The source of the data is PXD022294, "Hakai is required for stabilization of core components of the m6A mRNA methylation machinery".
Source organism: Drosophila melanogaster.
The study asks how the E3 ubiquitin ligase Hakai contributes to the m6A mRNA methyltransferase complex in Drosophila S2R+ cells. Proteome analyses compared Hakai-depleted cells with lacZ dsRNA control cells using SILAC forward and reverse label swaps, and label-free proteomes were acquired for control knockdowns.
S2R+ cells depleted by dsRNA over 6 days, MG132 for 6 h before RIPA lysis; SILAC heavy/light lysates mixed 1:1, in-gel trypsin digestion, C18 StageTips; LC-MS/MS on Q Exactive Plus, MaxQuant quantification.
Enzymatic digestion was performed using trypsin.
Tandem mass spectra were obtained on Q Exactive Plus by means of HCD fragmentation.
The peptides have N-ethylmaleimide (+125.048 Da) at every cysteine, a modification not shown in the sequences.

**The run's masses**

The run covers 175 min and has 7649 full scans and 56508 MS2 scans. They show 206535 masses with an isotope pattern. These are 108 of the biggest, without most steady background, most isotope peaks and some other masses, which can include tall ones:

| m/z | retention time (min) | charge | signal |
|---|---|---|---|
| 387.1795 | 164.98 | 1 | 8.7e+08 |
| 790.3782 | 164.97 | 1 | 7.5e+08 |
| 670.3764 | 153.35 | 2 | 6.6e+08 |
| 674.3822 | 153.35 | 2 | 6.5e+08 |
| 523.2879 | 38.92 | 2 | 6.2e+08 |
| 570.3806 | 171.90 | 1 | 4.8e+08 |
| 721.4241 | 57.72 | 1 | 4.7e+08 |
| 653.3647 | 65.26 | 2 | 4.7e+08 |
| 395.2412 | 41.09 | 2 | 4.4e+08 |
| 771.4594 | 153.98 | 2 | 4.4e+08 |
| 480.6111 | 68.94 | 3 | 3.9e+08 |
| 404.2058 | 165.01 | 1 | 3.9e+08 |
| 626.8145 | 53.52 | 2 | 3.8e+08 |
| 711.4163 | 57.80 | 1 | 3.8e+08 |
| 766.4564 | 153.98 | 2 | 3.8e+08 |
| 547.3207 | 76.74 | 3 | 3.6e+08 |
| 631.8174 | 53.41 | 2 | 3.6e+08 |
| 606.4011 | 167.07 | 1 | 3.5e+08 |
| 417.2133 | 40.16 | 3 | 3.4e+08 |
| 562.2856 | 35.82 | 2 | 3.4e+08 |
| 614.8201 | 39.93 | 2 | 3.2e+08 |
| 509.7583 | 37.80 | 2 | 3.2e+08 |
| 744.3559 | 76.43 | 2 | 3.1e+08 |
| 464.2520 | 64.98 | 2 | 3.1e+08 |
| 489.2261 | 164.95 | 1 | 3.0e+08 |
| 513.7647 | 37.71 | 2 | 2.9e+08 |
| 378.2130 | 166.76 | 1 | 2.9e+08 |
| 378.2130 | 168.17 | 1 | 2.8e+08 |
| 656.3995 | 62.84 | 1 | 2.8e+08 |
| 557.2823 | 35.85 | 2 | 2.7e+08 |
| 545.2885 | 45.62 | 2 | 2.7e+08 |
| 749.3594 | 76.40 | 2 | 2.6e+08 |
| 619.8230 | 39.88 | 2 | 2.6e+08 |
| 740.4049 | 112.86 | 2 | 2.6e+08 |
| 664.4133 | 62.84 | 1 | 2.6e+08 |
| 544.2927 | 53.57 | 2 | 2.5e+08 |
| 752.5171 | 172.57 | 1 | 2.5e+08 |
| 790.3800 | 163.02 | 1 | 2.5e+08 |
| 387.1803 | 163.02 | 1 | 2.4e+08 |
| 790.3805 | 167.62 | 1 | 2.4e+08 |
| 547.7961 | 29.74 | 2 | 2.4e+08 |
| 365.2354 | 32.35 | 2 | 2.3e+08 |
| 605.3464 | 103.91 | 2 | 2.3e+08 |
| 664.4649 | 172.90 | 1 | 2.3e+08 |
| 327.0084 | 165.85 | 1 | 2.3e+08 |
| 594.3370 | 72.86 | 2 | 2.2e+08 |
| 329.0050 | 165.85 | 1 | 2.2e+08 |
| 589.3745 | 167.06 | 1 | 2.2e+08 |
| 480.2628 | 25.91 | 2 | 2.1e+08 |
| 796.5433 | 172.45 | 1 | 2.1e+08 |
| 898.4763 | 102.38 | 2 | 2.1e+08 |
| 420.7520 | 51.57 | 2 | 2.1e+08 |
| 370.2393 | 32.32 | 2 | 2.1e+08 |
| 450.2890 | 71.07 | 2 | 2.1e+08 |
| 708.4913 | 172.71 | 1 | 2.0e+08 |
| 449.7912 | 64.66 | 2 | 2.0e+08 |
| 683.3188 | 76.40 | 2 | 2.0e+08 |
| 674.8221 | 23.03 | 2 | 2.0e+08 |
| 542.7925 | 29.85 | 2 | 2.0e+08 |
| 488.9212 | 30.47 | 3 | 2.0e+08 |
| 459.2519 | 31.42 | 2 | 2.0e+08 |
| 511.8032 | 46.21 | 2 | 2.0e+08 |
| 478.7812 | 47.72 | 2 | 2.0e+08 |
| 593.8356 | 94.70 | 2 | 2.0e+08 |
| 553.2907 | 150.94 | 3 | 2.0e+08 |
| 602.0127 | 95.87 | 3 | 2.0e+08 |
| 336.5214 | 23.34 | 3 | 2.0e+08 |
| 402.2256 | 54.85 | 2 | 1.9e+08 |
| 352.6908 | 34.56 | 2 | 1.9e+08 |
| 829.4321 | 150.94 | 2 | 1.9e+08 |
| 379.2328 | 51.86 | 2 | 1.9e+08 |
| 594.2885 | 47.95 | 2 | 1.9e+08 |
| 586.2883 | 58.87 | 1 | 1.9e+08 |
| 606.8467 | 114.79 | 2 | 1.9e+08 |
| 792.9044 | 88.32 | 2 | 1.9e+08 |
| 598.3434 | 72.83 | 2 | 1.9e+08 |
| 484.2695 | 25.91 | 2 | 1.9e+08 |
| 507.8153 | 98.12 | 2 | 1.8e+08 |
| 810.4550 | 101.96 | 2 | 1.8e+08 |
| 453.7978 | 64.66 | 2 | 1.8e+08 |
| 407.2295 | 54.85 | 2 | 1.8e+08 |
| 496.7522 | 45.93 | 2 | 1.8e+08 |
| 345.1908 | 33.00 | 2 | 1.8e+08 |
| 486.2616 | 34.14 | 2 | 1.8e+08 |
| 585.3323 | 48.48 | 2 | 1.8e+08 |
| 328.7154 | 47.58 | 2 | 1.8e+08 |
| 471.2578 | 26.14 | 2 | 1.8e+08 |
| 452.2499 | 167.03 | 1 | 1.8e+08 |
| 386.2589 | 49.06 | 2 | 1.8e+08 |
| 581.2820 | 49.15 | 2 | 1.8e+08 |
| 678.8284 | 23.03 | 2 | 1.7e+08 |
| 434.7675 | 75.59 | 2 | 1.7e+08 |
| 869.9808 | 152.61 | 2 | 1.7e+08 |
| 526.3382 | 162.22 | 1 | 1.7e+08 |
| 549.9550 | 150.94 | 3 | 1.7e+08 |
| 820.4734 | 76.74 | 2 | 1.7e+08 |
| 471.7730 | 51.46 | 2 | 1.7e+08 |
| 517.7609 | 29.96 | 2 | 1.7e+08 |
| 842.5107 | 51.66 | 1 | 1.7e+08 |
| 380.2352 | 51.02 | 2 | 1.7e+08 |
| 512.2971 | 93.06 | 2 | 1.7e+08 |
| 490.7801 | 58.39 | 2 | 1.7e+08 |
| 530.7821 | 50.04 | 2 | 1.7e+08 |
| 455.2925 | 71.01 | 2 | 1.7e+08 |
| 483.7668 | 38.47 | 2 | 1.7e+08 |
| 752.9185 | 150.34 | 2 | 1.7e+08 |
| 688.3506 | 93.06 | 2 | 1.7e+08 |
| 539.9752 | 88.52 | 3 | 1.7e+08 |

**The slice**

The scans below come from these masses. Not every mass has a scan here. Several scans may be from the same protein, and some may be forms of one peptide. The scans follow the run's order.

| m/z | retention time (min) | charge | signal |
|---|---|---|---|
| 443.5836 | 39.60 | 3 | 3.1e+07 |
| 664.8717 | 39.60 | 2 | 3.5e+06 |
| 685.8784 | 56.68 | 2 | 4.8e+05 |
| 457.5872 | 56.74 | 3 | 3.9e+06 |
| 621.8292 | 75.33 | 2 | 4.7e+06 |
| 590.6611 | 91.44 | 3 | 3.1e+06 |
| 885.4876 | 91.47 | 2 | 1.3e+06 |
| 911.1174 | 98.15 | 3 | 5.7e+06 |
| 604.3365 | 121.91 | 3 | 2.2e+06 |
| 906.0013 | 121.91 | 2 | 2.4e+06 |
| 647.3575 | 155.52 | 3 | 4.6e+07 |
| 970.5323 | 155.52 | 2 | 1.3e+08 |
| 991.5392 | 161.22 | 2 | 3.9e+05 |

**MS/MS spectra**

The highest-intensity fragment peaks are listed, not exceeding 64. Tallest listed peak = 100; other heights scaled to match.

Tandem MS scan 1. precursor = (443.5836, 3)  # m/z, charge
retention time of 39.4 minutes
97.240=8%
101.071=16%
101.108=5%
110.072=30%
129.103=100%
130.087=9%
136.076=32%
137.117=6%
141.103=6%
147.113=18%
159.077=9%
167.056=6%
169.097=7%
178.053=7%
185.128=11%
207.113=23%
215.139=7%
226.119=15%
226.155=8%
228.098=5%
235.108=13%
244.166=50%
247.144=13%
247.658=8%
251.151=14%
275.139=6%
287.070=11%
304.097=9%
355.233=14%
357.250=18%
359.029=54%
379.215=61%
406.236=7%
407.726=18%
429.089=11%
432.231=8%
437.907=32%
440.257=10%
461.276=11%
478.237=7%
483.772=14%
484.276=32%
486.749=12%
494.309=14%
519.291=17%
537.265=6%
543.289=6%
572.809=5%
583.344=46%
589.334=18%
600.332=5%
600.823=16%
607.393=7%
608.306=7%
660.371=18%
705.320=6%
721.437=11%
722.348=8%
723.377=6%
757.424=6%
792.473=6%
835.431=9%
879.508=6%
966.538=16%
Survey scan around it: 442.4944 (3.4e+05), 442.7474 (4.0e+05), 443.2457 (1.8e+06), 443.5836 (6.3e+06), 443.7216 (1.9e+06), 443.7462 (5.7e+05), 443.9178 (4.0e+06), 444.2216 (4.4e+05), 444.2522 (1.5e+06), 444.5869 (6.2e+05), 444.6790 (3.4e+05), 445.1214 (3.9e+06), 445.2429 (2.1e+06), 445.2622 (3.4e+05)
Matched peaks:
ion	m/z
y1	147.11
y2	244.17
y3	357.25
y4	494.31
y4^2	247.66
y5	607.39
y6	721.44
y7	792.47
y8	879.51
y8^2	440.26
y9	966.54
y9^2	483.77
y10^2	519.29
y11^2	600.82
b5	537.27
b6	608.31
b7	722.35
b8	835.43
b9^2	486.75
b10^2	543.29
y1-H2O	129.10
y1-NH3	130.09
y2-H2O	226.16
b2-NH3	275.14
b7-NH3	705.32
b9-NH3^2	478.24
a1	101.11
prec-NH3^3	437.91
immonium H	110.07
immonium Y	136.08
Best match: KYASSANLHLPK (very strong)

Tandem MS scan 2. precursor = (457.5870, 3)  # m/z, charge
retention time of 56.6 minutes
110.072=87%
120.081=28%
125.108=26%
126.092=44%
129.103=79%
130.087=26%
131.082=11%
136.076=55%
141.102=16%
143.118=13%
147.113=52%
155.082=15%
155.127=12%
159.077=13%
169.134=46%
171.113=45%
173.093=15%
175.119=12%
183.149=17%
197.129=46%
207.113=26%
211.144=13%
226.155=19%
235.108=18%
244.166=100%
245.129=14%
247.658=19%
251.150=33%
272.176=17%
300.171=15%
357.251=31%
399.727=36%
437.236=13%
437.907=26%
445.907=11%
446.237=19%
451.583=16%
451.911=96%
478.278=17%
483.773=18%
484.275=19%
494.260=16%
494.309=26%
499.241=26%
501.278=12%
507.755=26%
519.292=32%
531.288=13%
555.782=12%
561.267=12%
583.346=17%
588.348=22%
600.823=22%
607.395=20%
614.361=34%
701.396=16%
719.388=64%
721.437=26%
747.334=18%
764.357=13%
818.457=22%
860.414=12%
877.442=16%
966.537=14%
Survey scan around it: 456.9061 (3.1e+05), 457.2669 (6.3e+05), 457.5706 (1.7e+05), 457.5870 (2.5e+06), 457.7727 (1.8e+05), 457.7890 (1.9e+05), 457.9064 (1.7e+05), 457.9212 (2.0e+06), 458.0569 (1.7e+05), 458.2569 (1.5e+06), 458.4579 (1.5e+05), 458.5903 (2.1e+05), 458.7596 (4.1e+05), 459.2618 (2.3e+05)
Relative to scan 1, this peptide measures about 42.01 Da heavier. Recurring here: that scan's y4, y4^2, y5, y6, y9, y9^2, y10^2 and y11^2. Moved by the same mass, divided by the ion's charge: that scan's b7 to 764.36, b8 to 877.44, b9^2 to 507.76.
Matched peaks:
ion	m/z
y1	147.11
y2	244.17
y3	357.25
y4	494.31
y4^2	247.66
y5	607.40
y6	721.44
y9	966.54
y9^2	483.77
y10^2	519.29
y11^2	600.82
b1	171.11
b7	764.36
b8	877.44
b9^2	507.76
y1-H2O	129.10
y1-NH3	130.09
y2-H2O	226.16
b2-NH3^2	159.08
b5-H2O	561.27
b7-NH3	747.33
b8-NH3	860.41
b9-NH3^2	499.24
b10-NH3^2	555.78
a1	143.12
prec-H2O^3	451.58
prec-NH3^3	451.91
internal-LP-CO	183.15
internal-YA-CO	207.11
internal-LP	211.14
internal-YA	235.11
internal-LH	251.15
internal-NLHL	478.28
immonium H	110.07
immonium Y	136.08
y9^2+i	484.28
Best match: (+42.01)-KYASSANLHLPK (strong)

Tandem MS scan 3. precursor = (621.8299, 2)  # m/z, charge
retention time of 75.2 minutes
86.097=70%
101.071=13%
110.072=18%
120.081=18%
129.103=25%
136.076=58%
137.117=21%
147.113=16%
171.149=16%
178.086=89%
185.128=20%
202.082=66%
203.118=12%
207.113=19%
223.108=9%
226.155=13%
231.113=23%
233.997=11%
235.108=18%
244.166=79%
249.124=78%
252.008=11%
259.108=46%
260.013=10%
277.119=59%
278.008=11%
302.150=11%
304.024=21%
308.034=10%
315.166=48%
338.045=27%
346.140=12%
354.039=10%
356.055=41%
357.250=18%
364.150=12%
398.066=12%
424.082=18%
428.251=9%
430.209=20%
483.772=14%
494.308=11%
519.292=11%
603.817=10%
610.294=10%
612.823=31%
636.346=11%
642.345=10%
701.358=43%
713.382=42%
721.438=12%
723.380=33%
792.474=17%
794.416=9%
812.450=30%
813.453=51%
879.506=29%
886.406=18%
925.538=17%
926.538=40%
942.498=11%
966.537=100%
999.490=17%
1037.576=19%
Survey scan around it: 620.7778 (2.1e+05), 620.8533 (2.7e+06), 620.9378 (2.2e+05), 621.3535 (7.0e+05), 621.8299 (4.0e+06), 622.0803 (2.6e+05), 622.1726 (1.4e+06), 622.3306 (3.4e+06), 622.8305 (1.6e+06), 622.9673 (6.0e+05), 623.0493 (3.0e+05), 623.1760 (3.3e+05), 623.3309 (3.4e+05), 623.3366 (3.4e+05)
Against scan 2, the neutral mass is about 128.09 Da lighter. Recurring here: scan 2's y1, y2, y3, y4, y6, y9, y9^2 and y10^2.
Matched peaks:
ion	m/z
y1	147.11
y2	244.17
y3	357.25
y4	494.31
y6	721.44
y7	792.47
y8	879.51
y9	966.54
y9^2	483.77
y10	1037.58
y10^2	519.29
b2	277.12
b3	364.15
b8	886.41
b9	999.49
y1-H2O	129.10
y2-H2O	226.16
b2-H2O	259.11
b3-H2O	346.14
a1	178.09
a2	249.12
prec-H2O^2	612.82
immonium L/I	86.10
immonium H	110.07
immonium Y	136.08
Best match: (+42.01)-YASSANLHLPK (moderate)

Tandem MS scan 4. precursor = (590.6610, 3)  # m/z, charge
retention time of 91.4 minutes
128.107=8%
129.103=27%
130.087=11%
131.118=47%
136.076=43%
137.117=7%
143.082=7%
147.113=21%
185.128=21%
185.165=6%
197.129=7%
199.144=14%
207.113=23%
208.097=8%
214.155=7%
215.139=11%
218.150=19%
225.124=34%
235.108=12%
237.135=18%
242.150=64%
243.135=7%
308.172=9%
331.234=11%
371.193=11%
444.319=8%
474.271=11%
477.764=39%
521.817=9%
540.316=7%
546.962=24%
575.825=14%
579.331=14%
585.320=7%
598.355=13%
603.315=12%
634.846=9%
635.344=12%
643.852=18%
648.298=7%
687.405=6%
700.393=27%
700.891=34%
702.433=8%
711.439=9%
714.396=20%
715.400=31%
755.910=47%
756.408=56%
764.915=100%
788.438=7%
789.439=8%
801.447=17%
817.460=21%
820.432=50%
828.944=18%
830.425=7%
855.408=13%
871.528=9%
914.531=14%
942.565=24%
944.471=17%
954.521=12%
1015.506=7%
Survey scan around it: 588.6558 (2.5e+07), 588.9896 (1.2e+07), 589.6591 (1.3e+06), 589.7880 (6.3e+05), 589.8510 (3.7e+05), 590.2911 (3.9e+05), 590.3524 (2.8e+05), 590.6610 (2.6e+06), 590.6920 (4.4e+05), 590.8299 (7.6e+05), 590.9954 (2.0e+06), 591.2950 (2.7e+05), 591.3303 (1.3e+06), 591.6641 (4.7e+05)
Matched peaks:
ion	m/z
y1	147.11
y2	218.15
y3	331.23
y4	444.32
y6	687.41
y7	801.45
y8	914.53
y9^2	521.82
y10^2	579.33
y11^2	643.85
y12^2	700.39
y13^2	764.92
y14^2	828.94
b2	242.15
b3	371.19
y1-H2O	129.10
y1-NH3	130.09
y11-H2O^2	634.85
y11-NH3^2	635.34
y13-H2O^2	755.91
y13-NH3^2	756.41
y14-NH3^2	820.43
b2-NH3	225.12
a2	214.16
internal-LA	185.13
internal-Q(+0.98)L-CO	215.14
internal-Q(+0.98)L	243.14
y12^2+i	700.89
Best match: LQQ(+0.98)LEDKLNNELLAK (very strong)

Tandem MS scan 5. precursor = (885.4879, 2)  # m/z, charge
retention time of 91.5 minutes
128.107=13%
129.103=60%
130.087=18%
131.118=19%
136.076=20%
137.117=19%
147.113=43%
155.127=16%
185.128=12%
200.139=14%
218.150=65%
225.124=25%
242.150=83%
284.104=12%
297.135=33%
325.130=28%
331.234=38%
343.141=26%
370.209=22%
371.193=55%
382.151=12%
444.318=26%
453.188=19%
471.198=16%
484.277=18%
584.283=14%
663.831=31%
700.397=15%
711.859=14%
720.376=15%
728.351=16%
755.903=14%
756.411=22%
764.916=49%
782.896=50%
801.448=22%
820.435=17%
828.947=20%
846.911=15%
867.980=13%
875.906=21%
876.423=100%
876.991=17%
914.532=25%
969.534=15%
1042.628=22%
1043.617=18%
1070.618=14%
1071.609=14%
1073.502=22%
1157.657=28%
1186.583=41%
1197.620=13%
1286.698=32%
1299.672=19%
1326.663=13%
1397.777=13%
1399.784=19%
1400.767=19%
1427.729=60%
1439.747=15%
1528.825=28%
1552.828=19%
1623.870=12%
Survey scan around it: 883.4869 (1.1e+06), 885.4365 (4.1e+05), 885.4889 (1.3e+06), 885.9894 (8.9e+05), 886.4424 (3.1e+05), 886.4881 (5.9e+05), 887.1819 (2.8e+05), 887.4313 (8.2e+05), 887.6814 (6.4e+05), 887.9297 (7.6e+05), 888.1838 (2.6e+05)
The same neutral mass as scan 4, in a different charge state and at about the same time. Recurring here: scan 4's y2, y3, y4, y7, y8, y12^2, y13^2 and y14^2.
Matched peaks:
ion	m/z
y1	147.11
y2	218.15
y3	331.23
y4	444.32
y7	801.45
y8	914.53
y9	1042.63
y10	1157.66
y11	1286.70
y12	1399.78
y12^2	700.40
y13	1528.83
y13^2	764.92
y14^2	828.95
b2	242.15
b3	371.19
b4	484.28
b6	728.35
b8	969.53
b10	1197.62
b11	1326.66
b11^2	663.83
b12	1439.75
b12^2	720.38
b13	1552.83
b14	1623.87
y1-H2O	129.10
y1-NH3	130.09
y2-H2O	200.14
y13-H2O^2	755.90
y13-NH3^2	756.41
y14-NH3^2	820.44
b2-NH3	225.12
b12-NH3^2	711.86
internal-LA	185.13
Best match: LQQ(+0.98)LEDKLNNELLAK (very strong)

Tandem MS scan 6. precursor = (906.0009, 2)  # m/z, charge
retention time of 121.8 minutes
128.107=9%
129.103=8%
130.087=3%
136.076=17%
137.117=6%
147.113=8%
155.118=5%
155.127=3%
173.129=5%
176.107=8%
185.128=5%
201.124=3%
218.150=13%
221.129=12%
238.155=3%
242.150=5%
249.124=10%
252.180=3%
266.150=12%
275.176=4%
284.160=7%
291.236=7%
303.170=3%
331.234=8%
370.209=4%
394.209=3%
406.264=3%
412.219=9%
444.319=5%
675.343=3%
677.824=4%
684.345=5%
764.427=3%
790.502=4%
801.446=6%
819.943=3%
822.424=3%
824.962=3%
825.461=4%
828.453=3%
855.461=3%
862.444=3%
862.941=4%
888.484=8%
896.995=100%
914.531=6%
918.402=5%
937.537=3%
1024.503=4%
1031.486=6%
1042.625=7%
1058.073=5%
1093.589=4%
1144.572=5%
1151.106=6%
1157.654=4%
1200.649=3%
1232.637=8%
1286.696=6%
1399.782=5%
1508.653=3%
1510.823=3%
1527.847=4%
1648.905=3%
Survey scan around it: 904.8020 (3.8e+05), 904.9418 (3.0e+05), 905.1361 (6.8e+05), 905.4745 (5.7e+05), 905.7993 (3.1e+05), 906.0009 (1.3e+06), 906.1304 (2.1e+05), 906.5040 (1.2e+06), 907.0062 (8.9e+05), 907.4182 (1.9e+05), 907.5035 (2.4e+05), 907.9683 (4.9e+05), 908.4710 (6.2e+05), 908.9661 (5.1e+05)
Against scan 5, this peptide measures about 41.03 Da heavier. Recurring here: scan 5's y3, y4, y7, y8, y9, y10, y11 and y12. Moved by the same mass, divided by the ion's charge: that scan's b3 to 412.22, b11^2 to 684.35.
Matched peaks:
ion	m/z
y1	147.11
y2	218.15
y3	331.23
y4	444.32
y7	801.45
y8	914.53
y9	1042.63
y10	1157.65
y11	1286.70
y12	1399.78
y13	1527.85
y13^2	764.43
y14^2	828.45
b2	284.16
b3	412.22
b11^2	684.35
y1-H2O	129.10
y1-NH3	130.09
y2-NH3	201.12
y13-NH3	1510.82
y14-NH3^2	819.94
b2-H2O	266.15
b3-H2O	394.21
b11-H2O^2	675.34
a1	128.11
prec-H2O^2	897.00
internal-LA	185.13
internal-QL	242.15
internal-QQL	370.21
Best match: (+42.01)-LQQLEDKLNNELLAK (strong)

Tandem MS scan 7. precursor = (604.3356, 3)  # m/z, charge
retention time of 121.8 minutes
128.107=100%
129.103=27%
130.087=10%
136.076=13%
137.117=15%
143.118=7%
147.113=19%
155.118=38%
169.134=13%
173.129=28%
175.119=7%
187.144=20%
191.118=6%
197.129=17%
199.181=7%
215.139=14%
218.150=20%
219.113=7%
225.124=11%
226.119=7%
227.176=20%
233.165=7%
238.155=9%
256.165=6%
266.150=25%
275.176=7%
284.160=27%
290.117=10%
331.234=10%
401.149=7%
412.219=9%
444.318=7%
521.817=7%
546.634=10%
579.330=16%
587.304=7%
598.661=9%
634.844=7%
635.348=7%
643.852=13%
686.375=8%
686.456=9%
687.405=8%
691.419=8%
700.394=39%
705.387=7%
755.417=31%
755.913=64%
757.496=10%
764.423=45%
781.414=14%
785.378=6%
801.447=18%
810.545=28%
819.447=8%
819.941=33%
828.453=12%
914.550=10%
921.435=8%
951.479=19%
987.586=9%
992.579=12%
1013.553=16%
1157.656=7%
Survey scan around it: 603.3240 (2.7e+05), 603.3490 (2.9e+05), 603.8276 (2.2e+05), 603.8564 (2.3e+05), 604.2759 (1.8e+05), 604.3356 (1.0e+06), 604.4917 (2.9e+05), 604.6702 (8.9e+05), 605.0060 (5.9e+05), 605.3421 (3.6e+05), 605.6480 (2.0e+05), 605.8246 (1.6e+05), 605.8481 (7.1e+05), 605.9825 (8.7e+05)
Same neutral mass as scan 6, in a different charge state and at about the same time. Recurring here: scan 6's y1, y2, y3, y4, y7, y10, y13^2 and y14^2.
Matched peaks:
ion	m/z
y1	147.11
y2	218.15
y3	331.23
y4	444.32
y6	687.41
y7	801.45
y9^2	521.82
y10	1157.66
y10^2	579.33
y11^2	643.85
y12^2	700.39
y13^2	764.42
y14^2	828.45
b2	284.16
b3	412.22
y1-H2O	129.10
y1-NH3	130.09
y11-H2O^2	634.84
y13-H2O^2	755.42
y13-NH3^2	755.91
y14-H2O^2	819.45
y14-NH3^2	819.94
b2-H2O	266.15
a1	128.11
a2	256.17
prec-NH3^3	598.66
internal-LL-CO	199.18
internal-LL	227.18
y11-H2O^2+i	635.35
Best match: (+42.01)-LQQLEDKLNNELLAK (moderate)

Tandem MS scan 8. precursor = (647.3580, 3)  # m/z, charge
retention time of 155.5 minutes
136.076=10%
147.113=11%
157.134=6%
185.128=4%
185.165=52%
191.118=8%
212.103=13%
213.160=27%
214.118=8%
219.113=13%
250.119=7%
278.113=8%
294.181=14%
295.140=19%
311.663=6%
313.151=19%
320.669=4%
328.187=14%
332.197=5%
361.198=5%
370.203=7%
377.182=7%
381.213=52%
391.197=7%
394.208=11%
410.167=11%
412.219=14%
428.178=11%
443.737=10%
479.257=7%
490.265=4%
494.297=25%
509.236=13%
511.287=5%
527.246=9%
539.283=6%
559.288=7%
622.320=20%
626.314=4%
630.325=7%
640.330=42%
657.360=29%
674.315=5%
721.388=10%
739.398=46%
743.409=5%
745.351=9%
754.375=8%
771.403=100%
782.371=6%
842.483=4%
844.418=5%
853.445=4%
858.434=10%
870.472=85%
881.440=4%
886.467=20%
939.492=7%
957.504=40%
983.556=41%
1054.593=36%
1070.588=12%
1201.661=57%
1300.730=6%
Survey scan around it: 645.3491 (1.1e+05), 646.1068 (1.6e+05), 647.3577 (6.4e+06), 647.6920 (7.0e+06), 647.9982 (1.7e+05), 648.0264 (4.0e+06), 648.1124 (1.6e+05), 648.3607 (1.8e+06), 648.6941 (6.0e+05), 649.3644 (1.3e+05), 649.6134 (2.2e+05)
Matched peaks:
ion	m/z
y1	147.11
y2	294.18
y3	381.21
y4	494.30
y5	657.36
y6	771.40
y7	870.47
y8	983.56
y9	1054.59
y10	1201.66
y11	1300.73
b2	213.16
b3	328.19
b5	539.28
b6	640.33
b7	739.40
b8	886.47
b9	957.50
b10	1070.59
y5-NH3^2	320.67
y6-NH3	754.38
y7-NH3	853.45
b6-H2O	622.32
b7-H2O	721.39
b9-H2O	939.49
a2	185.17
a5	511.29
internal-AL-CO	157.13
internal-AL	185.13
internal-FA-CO	191.12
internal-PN	212.10
internal-VN	214.12
internal-FA	219.11
internal-NY-CO	250.12
internal-NY	278.11
internal-PNT-H2O	295.14
internal-PNT	313.15
internal-FAL	332.20
internal-VNY	377.18
internal-NYI	391.20
internal-PNTV	412.22
internal-DPNT	428.18
internal-LVNY	490.27
internal-PNTVF	559.29
internal-PNTVFA	630.33
immonium Y	136.08
Best match: VLDPNTVFALVNYISFK (very strong)

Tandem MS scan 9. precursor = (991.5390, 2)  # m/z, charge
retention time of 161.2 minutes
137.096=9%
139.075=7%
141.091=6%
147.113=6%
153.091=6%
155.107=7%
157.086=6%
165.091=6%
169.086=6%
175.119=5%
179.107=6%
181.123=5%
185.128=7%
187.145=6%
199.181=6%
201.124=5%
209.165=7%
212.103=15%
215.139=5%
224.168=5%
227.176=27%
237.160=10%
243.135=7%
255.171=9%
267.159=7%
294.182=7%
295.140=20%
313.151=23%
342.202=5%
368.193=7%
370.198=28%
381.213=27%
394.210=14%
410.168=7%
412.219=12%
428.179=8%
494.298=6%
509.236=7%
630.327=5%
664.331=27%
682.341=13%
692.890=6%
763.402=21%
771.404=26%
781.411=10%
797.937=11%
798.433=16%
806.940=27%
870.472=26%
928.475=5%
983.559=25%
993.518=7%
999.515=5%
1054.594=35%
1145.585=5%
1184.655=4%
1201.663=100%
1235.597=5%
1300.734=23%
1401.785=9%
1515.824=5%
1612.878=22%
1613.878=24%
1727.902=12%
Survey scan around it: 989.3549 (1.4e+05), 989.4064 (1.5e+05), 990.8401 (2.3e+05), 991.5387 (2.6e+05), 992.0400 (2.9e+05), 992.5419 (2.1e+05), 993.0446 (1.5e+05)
Against scan 8, the neutral mass is about 42.01 Da heavier. The peaks in common include that scan's y3, y4, y6, y7, y8, y9, y10 and y11. Shifted by that mass: scan 8's b2 to 255.17, b3 to 370.20, b6 to 682.34, b7 to 781.41, b8 to 928.48.
Matched peaks:
ion	m/z
y1	147.11
y2	294.18
y3	381.21
y4	494.30
y6	771.40
y7	870.47
y8	983.56
y9	1054.59
y10	1201.66
y11	1300.73
y12	1401.79
y13	1515.82
y14	1612.88
y14^2	806.94
y15	1727.90
b2	255.17
b3	370.20
b6	682.34
b7	781.41
b8	928.48
b9	999.52
y14-H2O^2	797.94
y14-NH3^2	798.43
b2-H2O	237.16
b6-H2O	664.33
b7-H2O	763.40
a2	227.18
a3	342.20
internal-AL	185.13
internal-TV	201.12
internal-PN	212.10
internal-PNT-H2O	295.14
internal-PNT	313.15
internal-PNTV	412.22
internal-DPNT	428.18
internal-PNTVFA	630.33
y14+i	1613.88
Best match: (+42.01)-VLDPNTVFALVNYISFK (strong)

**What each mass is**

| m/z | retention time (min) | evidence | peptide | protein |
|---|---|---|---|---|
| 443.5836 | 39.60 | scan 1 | KYASSANLHLPK | SERPINA1 of Bos taurus, a contaminant |
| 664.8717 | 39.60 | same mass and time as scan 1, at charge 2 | KYASSANLHLPK | SERPINA1 of Bos taurus, a contaminant |
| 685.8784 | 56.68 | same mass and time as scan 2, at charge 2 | (+42.01)-KYASSANLHLPK | SERPINA1 of Bos taurus, a contaminant |
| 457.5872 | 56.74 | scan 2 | (+42.01)-KYASSANLHLPK | SERPINA1 of Bos taurus, a contaminant |
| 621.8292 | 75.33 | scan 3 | (+42.01)-YASSANLHLPK (uncertain) | SERPINA1 of Bos taurus, a contaminant, if the peptide is right |
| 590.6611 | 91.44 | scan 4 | LQQ(+0.98)LEDKLNNELLAK | SERPINA1 of Bos taurus, a contaminant |
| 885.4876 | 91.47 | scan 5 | LQQ(+0.98)LEDKLNNELLAK | SERPINA1 of Bos taurus, a contaminant |
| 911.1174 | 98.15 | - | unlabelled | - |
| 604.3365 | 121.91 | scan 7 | (+42.01)-LQQLEDKLNNELLAK (uncertain) | SERPINA1 of Bos taurus, a contaminant, if the peptide is right |
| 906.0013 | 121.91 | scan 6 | (+42.01)-LQQLEDKLNNELLAK | SERPINA1 of Bos taurus, a contaminant |
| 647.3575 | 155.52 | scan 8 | VLDPNTVFALVNYISFK | SERPINA1 of Bos taurus, a contaminant |
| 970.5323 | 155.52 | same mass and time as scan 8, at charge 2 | VLDPNTVFALVNYISFK | SERPINA1 of Bos taurus, a contaminant |
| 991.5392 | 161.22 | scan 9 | (+42.01)-VLDPNTVFALVNYISFK | SERPINA1 of Bos taurus, a contaminant |

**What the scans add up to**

- Scans 1, 2, 4, 5, 6, 8 and 9: 3 peptides of Alpha-1-antiproteinase (SERPINA1, P34955, Bos taurus), a common contaminant. These scans cover residues 197-213, 282-296 and 301-312 of its 416 residues. Scans 3 and 7 may belong here too.